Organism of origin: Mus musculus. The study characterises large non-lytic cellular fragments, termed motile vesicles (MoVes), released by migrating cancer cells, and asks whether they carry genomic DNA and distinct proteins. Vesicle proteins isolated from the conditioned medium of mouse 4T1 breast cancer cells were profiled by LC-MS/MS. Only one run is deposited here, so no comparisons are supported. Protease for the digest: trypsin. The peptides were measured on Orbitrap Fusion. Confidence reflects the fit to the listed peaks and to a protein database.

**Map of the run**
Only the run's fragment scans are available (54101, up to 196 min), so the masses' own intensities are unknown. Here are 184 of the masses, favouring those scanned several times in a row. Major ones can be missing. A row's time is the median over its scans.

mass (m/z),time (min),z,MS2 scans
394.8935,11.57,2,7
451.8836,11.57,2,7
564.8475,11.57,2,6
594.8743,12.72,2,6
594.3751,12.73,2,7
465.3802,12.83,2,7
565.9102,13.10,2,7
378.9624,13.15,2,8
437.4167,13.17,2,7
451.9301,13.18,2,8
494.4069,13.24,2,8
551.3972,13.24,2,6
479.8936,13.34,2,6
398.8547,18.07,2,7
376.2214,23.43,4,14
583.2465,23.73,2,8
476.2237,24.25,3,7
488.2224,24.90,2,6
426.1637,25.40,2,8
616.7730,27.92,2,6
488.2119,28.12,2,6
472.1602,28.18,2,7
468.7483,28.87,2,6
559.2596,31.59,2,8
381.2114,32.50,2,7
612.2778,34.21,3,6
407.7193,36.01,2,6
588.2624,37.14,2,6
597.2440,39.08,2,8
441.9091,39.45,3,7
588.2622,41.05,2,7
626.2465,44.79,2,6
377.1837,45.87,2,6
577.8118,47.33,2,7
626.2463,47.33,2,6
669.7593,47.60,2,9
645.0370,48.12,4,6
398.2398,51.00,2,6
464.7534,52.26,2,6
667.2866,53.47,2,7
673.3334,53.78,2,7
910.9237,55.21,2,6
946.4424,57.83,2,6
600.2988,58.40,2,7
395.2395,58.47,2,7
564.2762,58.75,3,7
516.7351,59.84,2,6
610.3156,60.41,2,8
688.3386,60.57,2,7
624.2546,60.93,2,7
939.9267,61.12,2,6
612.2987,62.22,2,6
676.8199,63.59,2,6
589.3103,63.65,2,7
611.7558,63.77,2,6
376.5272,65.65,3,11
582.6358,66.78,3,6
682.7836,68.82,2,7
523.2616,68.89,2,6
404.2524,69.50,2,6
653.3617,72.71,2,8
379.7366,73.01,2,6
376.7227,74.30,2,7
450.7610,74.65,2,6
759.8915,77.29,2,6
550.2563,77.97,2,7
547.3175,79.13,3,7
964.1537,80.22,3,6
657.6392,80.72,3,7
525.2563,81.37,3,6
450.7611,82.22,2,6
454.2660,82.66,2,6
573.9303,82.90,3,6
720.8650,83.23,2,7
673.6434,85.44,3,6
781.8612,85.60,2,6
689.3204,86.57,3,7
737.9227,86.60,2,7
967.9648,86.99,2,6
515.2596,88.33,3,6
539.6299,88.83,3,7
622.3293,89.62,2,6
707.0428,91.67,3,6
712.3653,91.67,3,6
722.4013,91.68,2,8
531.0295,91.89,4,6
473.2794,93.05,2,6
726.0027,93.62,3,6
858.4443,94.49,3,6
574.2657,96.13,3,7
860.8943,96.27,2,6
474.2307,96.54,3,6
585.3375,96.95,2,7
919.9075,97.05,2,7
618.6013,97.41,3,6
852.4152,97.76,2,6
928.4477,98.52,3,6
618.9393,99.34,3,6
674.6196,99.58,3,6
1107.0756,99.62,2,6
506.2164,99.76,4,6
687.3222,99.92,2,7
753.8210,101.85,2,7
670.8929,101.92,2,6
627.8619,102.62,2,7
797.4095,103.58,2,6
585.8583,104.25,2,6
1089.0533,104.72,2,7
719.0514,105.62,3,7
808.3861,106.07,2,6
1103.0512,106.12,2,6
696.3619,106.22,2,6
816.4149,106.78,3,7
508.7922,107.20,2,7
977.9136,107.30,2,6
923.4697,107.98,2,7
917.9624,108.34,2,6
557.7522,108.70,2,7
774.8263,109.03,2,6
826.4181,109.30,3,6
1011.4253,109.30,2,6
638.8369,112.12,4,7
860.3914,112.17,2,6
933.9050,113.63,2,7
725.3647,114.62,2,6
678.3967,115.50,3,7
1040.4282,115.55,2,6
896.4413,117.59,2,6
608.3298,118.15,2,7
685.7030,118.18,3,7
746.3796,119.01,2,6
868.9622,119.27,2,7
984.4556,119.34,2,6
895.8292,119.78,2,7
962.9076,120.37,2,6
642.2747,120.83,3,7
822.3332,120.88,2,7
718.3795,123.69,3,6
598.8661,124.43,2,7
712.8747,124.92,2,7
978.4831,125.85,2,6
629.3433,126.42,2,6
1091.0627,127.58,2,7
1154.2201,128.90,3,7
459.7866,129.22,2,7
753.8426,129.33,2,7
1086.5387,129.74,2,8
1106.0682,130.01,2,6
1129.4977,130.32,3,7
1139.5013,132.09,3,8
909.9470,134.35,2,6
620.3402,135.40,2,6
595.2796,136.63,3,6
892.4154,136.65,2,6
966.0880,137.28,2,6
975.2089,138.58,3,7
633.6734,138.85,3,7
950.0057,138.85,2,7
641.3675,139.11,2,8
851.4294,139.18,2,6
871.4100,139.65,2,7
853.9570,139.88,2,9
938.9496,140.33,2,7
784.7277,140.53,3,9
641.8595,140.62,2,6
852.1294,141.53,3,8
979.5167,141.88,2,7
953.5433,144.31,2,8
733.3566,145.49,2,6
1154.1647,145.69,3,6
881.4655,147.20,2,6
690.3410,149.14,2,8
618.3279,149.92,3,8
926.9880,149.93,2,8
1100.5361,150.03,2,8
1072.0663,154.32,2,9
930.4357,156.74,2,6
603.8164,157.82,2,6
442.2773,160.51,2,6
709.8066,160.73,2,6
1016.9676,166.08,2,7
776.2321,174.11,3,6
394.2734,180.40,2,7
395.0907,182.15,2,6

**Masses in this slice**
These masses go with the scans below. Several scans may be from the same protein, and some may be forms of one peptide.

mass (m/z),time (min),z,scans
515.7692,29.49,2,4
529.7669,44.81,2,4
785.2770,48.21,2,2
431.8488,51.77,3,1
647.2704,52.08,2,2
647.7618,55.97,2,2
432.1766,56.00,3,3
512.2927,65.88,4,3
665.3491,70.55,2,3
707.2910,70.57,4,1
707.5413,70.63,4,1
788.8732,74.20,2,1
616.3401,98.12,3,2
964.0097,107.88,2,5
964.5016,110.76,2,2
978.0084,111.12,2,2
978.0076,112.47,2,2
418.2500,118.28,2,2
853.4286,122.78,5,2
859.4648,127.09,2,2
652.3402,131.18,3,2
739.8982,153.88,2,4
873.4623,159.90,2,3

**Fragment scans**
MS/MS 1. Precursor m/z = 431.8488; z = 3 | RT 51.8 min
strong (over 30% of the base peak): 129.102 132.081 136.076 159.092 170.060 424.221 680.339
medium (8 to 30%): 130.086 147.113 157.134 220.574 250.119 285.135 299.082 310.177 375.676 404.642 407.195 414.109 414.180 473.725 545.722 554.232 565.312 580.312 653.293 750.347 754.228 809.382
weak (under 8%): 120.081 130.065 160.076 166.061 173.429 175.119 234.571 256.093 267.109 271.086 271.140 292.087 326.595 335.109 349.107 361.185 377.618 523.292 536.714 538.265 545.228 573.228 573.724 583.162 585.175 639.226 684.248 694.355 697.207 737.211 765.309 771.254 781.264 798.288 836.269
Identified fragments: 147.113 (y(1) +K), 310.177 (y(2) +Y), 424.221 (y(3) +N), 523.292 (y(4) +V), 580.312 (y(5) +G), 694.355 (y(6) +N), 809.382 (y(7) +D), 473.725 (y(8)^2+ +H), 554.232 (y(9)^2+ +C(cm)), 771.254 (b(6)), 129.102 (y(1)-H2O), 130.086 (y(1)-NH3), 407.195 (y(3)-NH3), 545.228 (y(9)-H2O^2+), 545.722 (y(9)-NH3^2+), 697.207 (b(5)-NH3), 349.107 (b(5)-NH3^2+), 754.228 (b(6)-NH3), 377.618 (b(6)-NH3^2+), 271.140 (NGV internal), 414.109 (C(cm)HD internal), 136.076 (immonium Y), 159.092 (immonium W)
Best match: WC(cm)HDNGVNYK
Probability: 99%

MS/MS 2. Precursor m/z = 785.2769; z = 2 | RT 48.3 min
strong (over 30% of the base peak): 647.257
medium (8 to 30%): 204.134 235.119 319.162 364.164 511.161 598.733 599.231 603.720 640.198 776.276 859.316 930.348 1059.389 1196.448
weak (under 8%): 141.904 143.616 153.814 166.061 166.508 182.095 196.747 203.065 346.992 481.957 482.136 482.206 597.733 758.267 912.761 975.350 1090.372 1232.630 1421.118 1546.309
Identified fragments: 204.134 (y(2) +GK), 319.162 (y(3) +D), 758.267 (y(6) +C(cm)YD), 859.316 (y(7) +T), 930.348 (y(8) +A), 1059.389 (y(9) +E), 1196.448 (y(10) +H), 598.733 (y(10)^2+), 647.257 (y(11)^2+ +P), 511.161 (b(4)), 640.198 (b(5) +E), 776.276 (precursor-H2O^2+), 235.119 (PH internal), 364.164 (PHE internal), 599.231 (y(10)^2+ isotope)
Best match: C(cm)DPHEATC(cm)YDDGK
Probability: 99%

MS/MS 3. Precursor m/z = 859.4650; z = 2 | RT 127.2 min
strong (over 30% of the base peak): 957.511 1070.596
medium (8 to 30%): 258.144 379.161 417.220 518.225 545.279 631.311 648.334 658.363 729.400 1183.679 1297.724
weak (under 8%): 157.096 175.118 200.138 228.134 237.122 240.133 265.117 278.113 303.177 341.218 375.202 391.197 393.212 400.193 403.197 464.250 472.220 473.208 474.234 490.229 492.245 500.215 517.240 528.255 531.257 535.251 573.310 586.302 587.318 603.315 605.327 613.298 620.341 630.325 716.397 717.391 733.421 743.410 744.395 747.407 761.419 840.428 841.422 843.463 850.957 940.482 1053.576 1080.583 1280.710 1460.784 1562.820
Identified fragments: 175.118 (y(1) +R), 303.177 (y(2) +Q), 417.220 (y(3) +N), 545.279 (y(4) +Q), 658.363 (y(5) +L), 729.400 (y(6) +A), 957.511 (y(8) +VE), 1070.596 (y(9) +I), 1183.679 (y(10) +I), 1297.724 (y(11) +N), 1460.784 (y(12) +Y), 157.096 (b(2) +GV), 258.144 (b(3) +T), 535.251 (b(5) +YN), 648.334 (b(6) +I), 761.419 (b(7) +I), 400.193 (y(3)-NH3), 528.255 (y(4)-NH3), 840.428 (y(7)-H2O), 841.422 (y(7)-NH3), 940.482 (y(8)-NH3), 1053.576 (y(9)-NH3), 240.133 (b(3)-H2O), 403.197 (b(4)-H2O), 517.240 (b(5)-H2O), 518.225 (b(5)-NH3), 630.325 (b(6)-H2O), 631.311 (b(6)-NH3), 743.410 (b(7)-H2O), 744.395 (b(7)-NH3), 843.463 (b(8)-NH3), 620.341 (a(6)), 733.421 (a(7)), 850.957 (precursor-NH3^2+), 200.138 (NI-CO internal), 228.134 (NI internal), 237.122 (TY-CO internal), 265.117 (TY internal), 278.113 (YN internal), 341.218 (NII internal), 379.161 (TYN internal), 391.197 (YNI internal), 492.245 (TYNI internal)
Best match: GVTYNIIVEALQNQR
Probability: 99%

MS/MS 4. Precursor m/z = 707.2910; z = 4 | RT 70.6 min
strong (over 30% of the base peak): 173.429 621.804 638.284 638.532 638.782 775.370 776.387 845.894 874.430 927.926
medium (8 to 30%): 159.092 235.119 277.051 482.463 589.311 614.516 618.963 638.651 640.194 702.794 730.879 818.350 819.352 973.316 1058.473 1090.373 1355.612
Identified fragments: 589.311 (y(4)), 775.370 (y(6) +GE), 874.430 (y(7) +V), 730.879 (y(12)^2+), 845.894 (y(14)^2+ +DD), 1058.473 (y(17)^2+ +TC(cm)Y), 818.350 (y(20)^3+ +HEA), 638.284 (y(21)^4+ +P), 277.051 (b(2) +C(cm)D), 640.194 (b(5) +PHE), 973.316 (b(8) +ATC(cm)), 702.794 (precursor-H2O^4+), 159.092 (immonium W), 638.532 (y(21)^4+ isotope), 638.782 (y(21)^4+ 2nd isotope)
Best match: C(cm)DPHEATC(cm)YDDGKTYHVGEQWQK
Probability: 90%

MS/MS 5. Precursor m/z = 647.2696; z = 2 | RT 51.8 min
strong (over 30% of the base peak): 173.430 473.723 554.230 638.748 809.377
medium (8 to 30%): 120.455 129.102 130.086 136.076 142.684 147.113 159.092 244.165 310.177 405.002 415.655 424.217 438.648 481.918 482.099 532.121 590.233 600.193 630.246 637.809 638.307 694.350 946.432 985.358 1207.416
The same neutral mass as scan 1, at another charge and at about the same time. The peaks in common include scan 1's y(1), y(2), y(3), y(6), y(7), y(8)^2+ and y(9)^2+.
Identified fragments: 147.113 (y(1) +K), 310.177 (y(2) +Y), 424.217 (y(3) +N), 694.350 (y(6) +NGV), 809.377 (y(7) +D), 946.432 (y(8) +H), 473.723 (y(8)^2+), 554.230 (y(9)^2+ +C(cm)), 600.193 (b(4)), 129.102 (y(1)-H2O), 130.086 (y(1)-NH3), 638.748 (precursor-NH3^2+), 136.076 (immonium Y), 159.092 (immonium W)
Best match: WC(cm)HDNGVNYK
Probability: 99%

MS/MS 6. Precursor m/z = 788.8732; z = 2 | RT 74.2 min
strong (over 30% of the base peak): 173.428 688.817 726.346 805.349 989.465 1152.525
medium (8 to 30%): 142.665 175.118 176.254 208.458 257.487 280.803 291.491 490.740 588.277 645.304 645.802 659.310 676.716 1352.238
Identified fragments: 175.118 (y(1) +R), 805.349 (y(6)), 989.465 (y(8) +AI), 1152.525 (y(9) +Y), 645.304 (y(10)^2+ +H), 688.817 (y(11)^2+ +S), 588.277 (b(5)), 659.310 (b(6) +A), 645.802 (y(10)^2+ isotope)
Best match: TVSHYAIGEEWER
Probability: 99%

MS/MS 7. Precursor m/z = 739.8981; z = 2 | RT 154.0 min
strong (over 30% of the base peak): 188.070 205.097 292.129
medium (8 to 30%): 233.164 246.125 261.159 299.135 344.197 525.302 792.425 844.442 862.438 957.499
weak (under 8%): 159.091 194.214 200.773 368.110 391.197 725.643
Identified fragments: 205.097 (y(1) +W), 292.129 (y(2) +S), 391.197 (y(3) +V), 261.159 (b(2) +FL), 862.438 (b(8)), 344.197 (b(3)-H2O), 957.499 (b(9)-H2O), 233.164 (a(2)), 299.135 (PNS internal), 525.302 (PNSLL internal), 159.091 (immonium W)
Best match: FLTTTPNSLLVSW
Probability: 90%

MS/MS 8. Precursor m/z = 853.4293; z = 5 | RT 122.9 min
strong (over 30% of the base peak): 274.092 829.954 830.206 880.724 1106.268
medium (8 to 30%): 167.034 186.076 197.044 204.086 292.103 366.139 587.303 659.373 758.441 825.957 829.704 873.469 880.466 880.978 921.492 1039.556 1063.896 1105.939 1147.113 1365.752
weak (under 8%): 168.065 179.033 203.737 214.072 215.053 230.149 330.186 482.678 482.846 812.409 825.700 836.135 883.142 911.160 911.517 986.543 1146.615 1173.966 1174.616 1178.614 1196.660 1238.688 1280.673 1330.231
Identified fragments: none
Best match: unassigned

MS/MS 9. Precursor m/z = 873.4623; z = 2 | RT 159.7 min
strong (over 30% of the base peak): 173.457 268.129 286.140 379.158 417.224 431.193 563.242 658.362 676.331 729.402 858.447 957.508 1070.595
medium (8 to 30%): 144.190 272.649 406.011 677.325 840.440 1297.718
Against scan 3, the neutral mass is about 27.99 Da heavier. Shared peaks include scan 3's y(3), y(5), y(6), y(8), y(9) and y(11). Moved by the same mass: scan 3's b(3) to 286.140, b(5) to 563.242, b(6) to 676.331.
Identified fragments: 417.224 (y(3) +NQR), 658.362 (y(5) +LQ), 729.402 (y(6) +A), 858.447 (y(7) +E), 957.508 (y(8) +V), 1070.595 (y(9) +I), 1297.718 (y(11) +NI), 286.140 (b(3) +(fo)-GVT), 563.242 (b(5) +YN), 676.331 (b(6) +I), 840.440 (y(7)-H2O), 268.129 (b(3)-H2O), 431.193 (b(4)-H2O)
Best match: (fo)-GVTYNIIVEALQNQR
Probability: 90%

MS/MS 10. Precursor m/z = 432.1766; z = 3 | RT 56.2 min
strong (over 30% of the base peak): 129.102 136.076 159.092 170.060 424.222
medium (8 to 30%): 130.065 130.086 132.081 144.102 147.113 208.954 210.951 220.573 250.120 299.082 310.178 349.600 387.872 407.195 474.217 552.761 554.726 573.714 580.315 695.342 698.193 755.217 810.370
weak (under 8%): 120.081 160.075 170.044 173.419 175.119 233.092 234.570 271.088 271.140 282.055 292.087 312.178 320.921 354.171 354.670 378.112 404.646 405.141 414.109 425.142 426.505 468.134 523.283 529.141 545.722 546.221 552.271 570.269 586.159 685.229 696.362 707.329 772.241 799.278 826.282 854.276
Compared with scan 5, the neutral mass is about 0.98 Da heavier. The peaks in common include scan 5's y(1), y(2) and y(3). Moved by the same mass, divided by the ion's charge: that scan's y(6) to 695.342, y(7) to 810.370, y(8)^2+ to 474.217, y(9)^2+ to 554.726.
Identified fragments: 147.113 (y(1) +K), 310.178 (y(2) +Y), 424.222 (y(3) +N), 580.315 (y(5) +GV), 695.342 (y(6) +N(deam)), 810.370 (y(7) +D), 474.217 (y(8)^2+ +H), 554.726 (y(9)^2+ +C(cm)), 772.241 (b(6)), 129.102 (y(1)-H2O), 130.086 (y(1)-NH3), 407.195 (y(3)-NH3), 545.722 (y(9)-H2O^2+), 698.193 (b(5)-NH3), 349.600 (b(5)-NH3^2+), 755.217 (b(6)-NH3), 378.112 (b(6)-NH3^2+), 854.276 (b(7)-NH3), 426.505 (precursor-NH3^3+), 271.088 (C(cm)H-CO internal), 271.140 (GVN internal), 299.082 (C(cm)H internal), 414.109 (C(cm)HD internal), 425.142 (HDN(deam)G internal), 529.141 (C(cm)HDN(deam) internal), 136.076 (immonium Y), 159.092 (immonium W), 546.221 (y(9)-H2O^2+ isotope)
Best match: WC(cm)HDN(deam)GVNYK
Probability: 99%

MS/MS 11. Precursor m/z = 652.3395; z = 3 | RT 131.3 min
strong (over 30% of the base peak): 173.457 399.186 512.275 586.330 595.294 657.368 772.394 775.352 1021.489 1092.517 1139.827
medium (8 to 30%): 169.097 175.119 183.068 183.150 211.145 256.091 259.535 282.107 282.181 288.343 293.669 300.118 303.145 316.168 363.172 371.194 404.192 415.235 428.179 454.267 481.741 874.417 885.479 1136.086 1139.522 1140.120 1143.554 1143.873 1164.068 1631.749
Identified fragments: 175.119 (y(1) +R), 586.330 (y(5)), 293.669 (y(5)^2+), 657.368 (y(6) +A), 772.394 (y(7) +D), 885.479 (y(8) +I), 300.118 (b(3) +(fo)-SSP), 399.186 (b(4) +V), 512.275 (b(5) +I), 282.107 (b(3)-H2O), 371.194 (a(4))
Best match: (fo)-SSPVIIDASTAIDAPSNLR
Probability: 35%
Lower-ranked matches: other 65%

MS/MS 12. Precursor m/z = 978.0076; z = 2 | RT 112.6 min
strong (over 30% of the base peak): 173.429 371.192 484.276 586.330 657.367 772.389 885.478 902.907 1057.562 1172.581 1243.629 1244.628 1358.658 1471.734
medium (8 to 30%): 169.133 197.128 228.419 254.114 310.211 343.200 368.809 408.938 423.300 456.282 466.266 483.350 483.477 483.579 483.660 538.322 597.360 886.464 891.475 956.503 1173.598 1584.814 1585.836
Identified fragments: 586.330 (y(5)), 657.367 (y(6) +A), 772.389 (y(7) +D), 885.478 (y(8) +I), 1057.562 (y(10) +TA), 1172.581 (y(11) +S(fo)), 1243.629 (y(12) +A), 1358.658 (y(13) +D), 1471.734 (y(14) +I), 1584.814 (y(15) +I), 371.192 (b(4)), 484.276 (b(5) +I), 597.360 (b(6) +I), 254.114 (b(3)-H2O), 466.266 (b(5)-H2O), 343.200 (a(4)), 456.282 (a(5)), 169.133 (PV-CO internal), 197.128 (PV internal), 310.211 (PVI internal), 538.322 (PVIID internal), 1244.628 (y(12) isotope)
Best match: SSPVIIDAS(fo)TAIDAPSNLR
Probability: 90%

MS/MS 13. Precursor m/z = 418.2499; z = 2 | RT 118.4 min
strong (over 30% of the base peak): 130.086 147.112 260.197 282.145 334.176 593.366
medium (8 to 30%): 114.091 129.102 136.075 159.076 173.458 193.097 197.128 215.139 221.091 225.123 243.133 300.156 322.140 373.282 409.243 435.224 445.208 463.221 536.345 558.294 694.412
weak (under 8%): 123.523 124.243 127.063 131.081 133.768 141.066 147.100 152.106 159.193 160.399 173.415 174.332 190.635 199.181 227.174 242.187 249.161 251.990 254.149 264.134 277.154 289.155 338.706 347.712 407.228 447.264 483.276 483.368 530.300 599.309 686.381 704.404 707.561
Identified fragments: 147.112 (y(1) +K), 260.197 (y(2) +I), 373.282 (y(3) +I), 536.345 (y(4) +Y), 593.366 (y(5) +G), 694.412 (y(6) +T), 347.712 (y(6)^2+), 243.133 (b(2) +(fo)-IT), 300.156 (b(3) +G), 463.221 (b(4) +Y), 129.102 (y(1)-H2O), 130.086 (y(1)-NH3), 242.187 (y(2)-H2O), 338.706 (y(6)-H2O^2+), 225.123 (b(2)-H2O), 282.145 (b(3)-H2O), 445.208 (b(4)-H2O), 558.294 (b(5)-H2O), 114.091 (a(1)), 215.139 (a(2)), 435.224 (a(4)), 409.243 (precursor-H2O^2+), 131.081 (TG-CO internal), 141.066 (TG-H2O internal), 159.076 (TG internal), 193.097 (GY-CO internal), 199.181 (II-CO internal), 221.091 (GY internal), 227.174 (II internal), 249.161 (YI-CO internal), 277.154 (YI internal), 322.140 (TGY internal), 334.176 (GYI internal), 447.264 (GYII internal), 136.075 (immonium Y)
Best match: (fo)-ITGYIIK
Probability: 90%

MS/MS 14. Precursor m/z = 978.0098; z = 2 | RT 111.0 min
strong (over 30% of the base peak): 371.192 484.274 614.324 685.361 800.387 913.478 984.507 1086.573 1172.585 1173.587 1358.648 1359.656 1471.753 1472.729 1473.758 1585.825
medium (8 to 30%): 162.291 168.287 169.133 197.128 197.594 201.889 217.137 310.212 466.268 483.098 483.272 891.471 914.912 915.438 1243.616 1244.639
The same precursor as scan 12, but 2 min earlier. A modification may sit on another residue here, which would move the fragments between the two sites. Shared peaks include scan 12's b(4), b(5), y(11), y(12) and y(13).
Identified fragments: 614.324 (y(5)), 685.361 (y(6) +A), 800.387 (y(7) +D), 913.478 (y(8) +I), 984.507 (y(9) +A), 1172.585 (y(11) +ST), 1243.616 (y(12) +A), 1358.648 (y(13) +D), 371.192 (b(4)), 484.274 (b(5) +I), 466.268 (b(5)-H2O), 169.133 (PV-CO internal), 197.128 (PV internal), 310.212 (PVI internal), 1173.587 (y(11) isotope), 1359.656 (y(13) isotope)
Best match: SSPVIIDASTAIDAPS(fo)NLR
Probability: 85%
Lower-ranked matches: other 15%

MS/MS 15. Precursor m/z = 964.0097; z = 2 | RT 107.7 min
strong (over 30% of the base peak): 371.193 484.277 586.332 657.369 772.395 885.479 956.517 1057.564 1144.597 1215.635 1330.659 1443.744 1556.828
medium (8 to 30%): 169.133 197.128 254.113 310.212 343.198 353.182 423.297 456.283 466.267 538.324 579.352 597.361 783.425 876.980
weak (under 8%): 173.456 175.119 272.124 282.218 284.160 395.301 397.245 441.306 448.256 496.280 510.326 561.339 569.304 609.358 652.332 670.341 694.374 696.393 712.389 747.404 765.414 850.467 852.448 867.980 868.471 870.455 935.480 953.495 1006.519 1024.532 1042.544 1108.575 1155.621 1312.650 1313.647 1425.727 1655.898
Relative to scan 12, the neutral mass is about 28.00 Da lighter. The peaks in common include that scan's b(4), b(5), b(6), y(5), y(6), y(7), y(8) and y(10). Moved by the same mass: scan 12's y(11) to 1144.597, y(12) to 1215.635, y(13) to 1330.659, y(14) to 1443.744, y(15) to 1556.828.
Identified fragments: 175.119 (y(1) +R), 586.332 (y(5)), 657.369 (y(6) +A), 772.395 (y(7) +D), 885.479 (y(8) +I), 956.517 (y(9) +A), 1057.564 (y(10) +T), 1144.597 (y(11) +S), 1215.635 (y(12) +A), 1330.659 (y(13) +D), 1443.744 (y(14) +I), 1556.828 (y(15) +I), 1655.898 (y(16) +V), 876.980 (y(17)^2+ +P), 272.124 (b(3) +SSP), 371.193 (b(4) +V), 484.277 (b(5) +I), 597.361 (b(6) +I), 712.389 (b(7) +D), 783.425 (b(8) +A), 870.455 (b(9) +S), 1042.544 (b(11) +TA), 1155.621 (b(12) +I), 569.304 (y(5)-NH3), 1312.650 (y(13)-H2O), 1425.727 (y(14)-H2O), 867.980 (y(17)-H2O^2+), 868.471 (y(17)-NH3^2+), 254.113 (b(3)-H2O), 353.182 (b(4)-H2O), 466.267 (b(5)-H2O), 579.352 (b(6)-H2O), 694.374 (b(7)-H2O), 765.414 (b(8)-H2O), 852.448 (b(9)-H2O), 953.495 (b(10)-H2O), 1024.532 (b(11)-H2O), 343.198 (a(4)), 456.283 (a(5)), 169.133 (PV-CO internal), 197.128 (PV internal), 284.160 (SPV internal), 310.212 (PVI internal), 397.245 (SPVI internal), 423.297 (PVII internal), 538.324 (PVIID internal), 609.358 (PVIIDA internal), 1313.647 (y(13)-H2O isotope)
Best match: SSPVIIDASTAIDAPSNLR
Probability: 99%

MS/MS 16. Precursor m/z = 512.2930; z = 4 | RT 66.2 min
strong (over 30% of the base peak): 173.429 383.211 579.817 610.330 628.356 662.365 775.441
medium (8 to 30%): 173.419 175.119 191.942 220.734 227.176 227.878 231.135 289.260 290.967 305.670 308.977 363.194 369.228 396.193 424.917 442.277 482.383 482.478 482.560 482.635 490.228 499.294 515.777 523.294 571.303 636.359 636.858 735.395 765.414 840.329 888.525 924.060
Identified fragments: 175.119 (y(1) +R), 369.228 (y(3) +PP), 610.330 (y(6) +PGS), 305.670 (y(6)^2+), 515.777 (y(9)^2+ +YEK), 579.817 (y(10)^2+ +K), 636.359 (y(11)^2+ +I), 442.277 (b(4)), 499.294 (b(5) +G), 662.365 (b(6) +Y), 775.441 (b(7) +I), 888.525 (b(8) +I), 571.303 (y(10)-NH3^2+), 765.414 (y(13)-H2O^2+), 227.176 (II internal), 636.858 (y(11)^2+ isotope)
Best match: ARITGYIIKYEKPGSPPR
Probability: 99%

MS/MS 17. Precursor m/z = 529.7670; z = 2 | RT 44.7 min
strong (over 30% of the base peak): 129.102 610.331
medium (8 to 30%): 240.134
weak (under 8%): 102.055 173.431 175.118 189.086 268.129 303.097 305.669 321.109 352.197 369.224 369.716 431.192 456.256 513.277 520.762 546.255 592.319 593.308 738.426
Relative to scan 16, the neutral mass is about 987.62 Da lighter. The peaks in common include that scan's y(1), y(3), y(6) and y(6)^2+.
Identified fragments: 175.118 (y(1) +R), 369.224 (y(3) +PP), 456.256 (y(4) +S), 513.277 (y(5) +G), 610.331 (y(6) +P), 305.669 (y(6)^2+), 738.426 (y(7) +K), 369.716 (y(7)^2+), 321.109 (b(2) +(fo)-YE), 546.255 (b(4) +KP), 352.197 (y(3)-NH3), 592.319 (y(6)-H2O), 593.308 (y(6)-NH3), 303.097 (b(2)-H2O), 431.192 (b(3)-H2O), 520.762 (precursor-H2O^2+), 102.055 (immonium E)
Best match: (fo)-YEKPGSPPR
Probability: 90%

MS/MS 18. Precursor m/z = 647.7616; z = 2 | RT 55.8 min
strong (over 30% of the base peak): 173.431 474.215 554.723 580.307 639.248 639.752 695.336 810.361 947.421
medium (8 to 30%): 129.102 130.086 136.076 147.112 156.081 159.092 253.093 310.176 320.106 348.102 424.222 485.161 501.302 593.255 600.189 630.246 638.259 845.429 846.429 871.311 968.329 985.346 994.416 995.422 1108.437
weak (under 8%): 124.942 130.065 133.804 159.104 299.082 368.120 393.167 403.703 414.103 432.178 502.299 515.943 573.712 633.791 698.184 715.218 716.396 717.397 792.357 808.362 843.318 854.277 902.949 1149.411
The same neutral mass as scan 10, in a different charge state and at about the same time. Shared peaks include that scan's y(1), y(2), y(3), y(5), y(6), y(7), y(8)^2+ and y(9)^2+.
Identified fragments: 147.112 (y(1) +K), 310.176 (y(2) +Y), 424.222 (y(3) +N), 580.307 (y(5) +GV), 695.336 (y(6) +N(deam)), 810.361 (y(7) +D), 947.421 (y(8) +H), 474.215 (y(8)^2+), 1108.437 (y(9) +C(cm)), 554.723 (y(9)^2+), 348.102 (b(2) +WC(cm)), 485.161 (b(3) +H), 600.189 (b(4) +D), 715.218 (b(5) +N(deam)), 871.311 (b(7) +GV), 985.346 (b(8) +N), 129.102 (y(1)-H2O), 130.086 (y(1)-NH3), 792.357 (y(7)-H2O), 698.184 (b(5)-NH3), 854.277 (b(7)-NH3), 968.329 (b(8)-NH3), 320.106 (a(2)), 639.248 (precursor-NH3^2+), 253.093 (HD internal), 299.082 (C(cm)H internal), 368.120 (HDN(deam) internal), 136.076 (immonium Y), 159.092 (immonium W), 639.752 (precursor-NH3^2+ isotope)
Best match: WC(cm)HDN(deam)GVNYK
Probability: 99%

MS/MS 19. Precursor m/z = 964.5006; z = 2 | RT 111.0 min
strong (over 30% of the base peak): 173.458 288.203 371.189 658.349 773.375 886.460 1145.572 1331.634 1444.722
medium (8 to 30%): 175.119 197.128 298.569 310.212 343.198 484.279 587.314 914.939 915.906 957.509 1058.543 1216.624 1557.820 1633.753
Compared with scan 15, the neutral mass is about 0.98 Da heavier. Recurring here: that scan's b(4), b(5) and y(1). Moved by the same mass: scan 15's y(5) to 587.314, y(6) to 658.349, y(7) to 773.375, y(8) to 886.460, y(10) to 1058.543.
Identified fragments: 175.119 (y(1) +R), 288.203 (y(2) +L), 587.314 (y(5) +PSN(deam)), 658.349 (y(6) +A), 773.375 (y(7) +D), 886.460 (y(8) +I), 1058.543 (y(10) +TA), 1145.572 (y(11) +S), 1216.624 (y(12) +A), 1331.634 (y(13) +D), 1444.722 (y(14) +I), 1557.820 (y(15) +I), 371.189 (b(4)), 484.279 (b(5) +I), 343.198 (a(4)), 197.128 (PV internal), 310.212 (PVI internal)
Best match: SSPVIIDASTAIDAPSN(deam)LR
Probability: 99%

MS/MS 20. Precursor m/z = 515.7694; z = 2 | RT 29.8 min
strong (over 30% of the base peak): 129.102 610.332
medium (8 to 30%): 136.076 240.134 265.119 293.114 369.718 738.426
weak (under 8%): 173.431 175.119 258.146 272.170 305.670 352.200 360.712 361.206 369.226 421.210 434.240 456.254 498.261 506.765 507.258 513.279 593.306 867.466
Relative to scan 17, this peptide measures about 28.00 Da lighter. The peaks in common include scan 17's y(1), y(3), y(4), y(5), y(6), y(6)^2+, y(7) and y(7)^2+. Moved by the same mass: scan 17's b(2) to 293.114.
Identified fragments: 175.119 (y(1) +R), 272.170 (y(2) +P), 369.226 (y(3) +P), 456.254 (y(4) +S), 513.279 (y(5) +G), 610.332 (y(6) +P), 305.670 (y(6)^2+), 738.426 (y(7) +K), 369.718 (y(7)^2+), 867.466 (y(8) +E), 434.240 (y(8)^2+), 293.114 (b(2) +YE), 421.210 (b(3) +K), 352.200 (y(3)-NH3), 593.306 (y(6)-NH3), 360.712 (y(7)-H2O^2+), 361.206 (y(7)-NH3^2+), 265.119 (a(2)), 506.765 (precursor-H2O^2+), 507.258 (precursor-NH3^2+), 240.134 (EK-H2O internal), 258.146 (EK internal), 136.076 (immonium Y)
Best match: YEKPGSPPR
Probability: 99%

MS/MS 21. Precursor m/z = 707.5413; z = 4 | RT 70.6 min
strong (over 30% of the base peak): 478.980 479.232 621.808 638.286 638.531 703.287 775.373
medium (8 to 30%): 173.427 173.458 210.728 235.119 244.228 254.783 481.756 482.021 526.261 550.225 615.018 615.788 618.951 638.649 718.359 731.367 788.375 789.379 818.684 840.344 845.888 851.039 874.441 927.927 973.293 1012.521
Identified fragments: 718.359 (y(5)), 775.373 (y(6) +G), 874.441 (y(7) +V), 788.375 (y(13)^2+), 845.888 (y(14)^2+ +D), 973.293 (b(8))
Best match: C(cm)DPHEATC(cm)YDDGKTYHVGEQWQK at M+1
Probability: 90%

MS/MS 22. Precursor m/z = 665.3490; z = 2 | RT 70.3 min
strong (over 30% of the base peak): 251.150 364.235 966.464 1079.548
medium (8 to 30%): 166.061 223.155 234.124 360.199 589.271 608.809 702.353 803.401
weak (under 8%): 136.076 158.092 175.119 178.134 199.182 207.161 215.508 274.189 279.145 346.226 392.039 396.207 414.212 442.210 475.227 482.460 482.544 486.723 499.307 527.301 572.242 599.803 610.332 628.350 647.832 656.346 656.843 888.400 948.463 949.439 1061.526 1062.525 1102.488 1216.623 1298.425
Identified fragments: 175.119 (y(1) +R), 360.199 (y(3) +NA), 475.227 (y(4) +D), 589.271 (y(5) +N), 702.353 (y(6) +L), 803.401 (y(7) +T), 966.464 (y(8) +Y), 1079.548 (y(9) +L), 608.809 (y(10)^2+ +H), 251.150 (b(2) +IH), 364.235 (b(3) +L), 527.301 (b(4) +Y), 628.350 (b(5) +T), 158.092 (y(1)-NH3), 572.242 (y(5)-NH3), 948.463 (y(8)-H2O), 949.439 (y(8)-NH3), 1062.525 (y(9)-NH3), 599.803 (y(10)-H2O^2+), 346.226 (b(3)-H2O), 610.332 (b(5)-H2O), 223.155 (a(2)), 499.307 (a(4)), 656.346 (precursor-H2O^2+), 656.843 (precursor-NH3^2+), 414.212 (HLY internal), 136.076 (immonium Y)
Best match: IHLYTLNDNAR
Probability: 99%

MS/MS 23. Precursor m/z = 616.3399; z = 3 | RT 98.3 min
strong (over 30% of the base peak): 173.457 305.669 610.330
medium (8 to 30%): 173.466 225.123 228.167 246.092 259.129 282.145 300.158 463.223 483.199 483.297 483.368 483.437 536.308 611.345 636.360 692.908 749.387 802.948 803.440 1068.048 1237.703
Identified fragments: 610.330 (y(6)), 305.669 (y(6)^2+), 636.360 (y(11)^2+), 692.908 (y(12)^2+ +I), 802.948 (y(14)^2+ +GY), 300.158 (b(3) +(fo)-ITG), 463.223 (b(4) +Y), 1237.703 (b(10)), 225.123 (b(2)-H2O), 282.145 (b(3)-H2O)
Best match: (fo)-ITGYIIKYEKPGSPPR
Probability: 35%
Lower-ranked matches: other 65%

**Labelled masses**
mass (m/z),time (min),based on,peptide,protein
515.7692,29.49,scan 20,YEKPGSPPR,Fn1
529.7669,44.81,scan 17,(fo)-YEKPGSPPR,Fn1
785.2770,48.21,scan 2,C(cm)DPHEATC(cm)YDDGK,Fn1
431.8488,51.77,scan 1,WC(cm)HDNGVNYK,Fn1
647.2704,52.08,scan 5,WC(cm)HDNGVNYK,Fn1
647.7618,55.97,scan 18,WC(cm)HDN(deam)GVNYK,Fn1
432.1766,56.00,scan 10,WC(cm)HDN(deam)GVNYK,Fn1
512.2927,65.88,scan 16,ARITGYIIKYEKPGSPPR,Fn1
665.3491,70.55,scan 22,IHLYTLNDNAR,Fn1
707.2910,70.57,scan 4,C(cm)DPHEATC(cm)YDDGKTYHVGEQWQK,Fn1
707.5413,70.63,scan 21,C(cm)DPHEATC(cm)YDDGKTYHVGEQWQK at M+1,Fn1
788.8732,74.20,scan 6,TVSHYAIGEEWER,Fn1
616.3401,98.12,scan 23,(fo)-ITGYIIKYEKPGSPPR (only a guess),"Fn1, if the peptide is right"
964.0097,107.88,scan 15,SSPVIIDASTAIDAPSNLR,Fn1
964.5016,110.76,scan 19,SSPVIIDASTAIDAPSN(deam)LR,Fn1
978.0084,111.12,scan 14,SSPVIIDASTAIDAPS(fo)NLR,Fn1
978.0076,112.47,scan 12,SSPVIIDAS(fo)TAIDAPSNLR,Fn1
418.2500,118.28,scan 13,(fo)-ITGYIIK,Fn1
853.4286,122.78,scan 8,not assigned,-
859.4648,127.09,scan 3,GVTYNIIVEALQNQR,Fn1
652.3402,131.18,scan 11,(fo)-SSPVIIDASTAIDAPSNLR (only a guess),"Fn1, if the peptide is right"
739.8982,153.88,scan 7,FLTTTPNSLLVSW,Fn1
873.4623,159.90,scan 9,(fo)-GVTYNIIVEALQNQR,Fn1

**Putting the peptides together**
- Scans 1, 2, 3, 4, 5, 6, 7, 9, 10, 12, 13, 14, 15, 16, 17, 18, 19, 20, 21 and 22: 11 peptides of Fibronectin (Fn1, P11276). These scans cover residues 1971-2013, 2018-2035, 2255-2269, 2301-2313, 2340-2349 and 2378-2400 of its 2477 residues. Scans 11 and 23 may belong here too.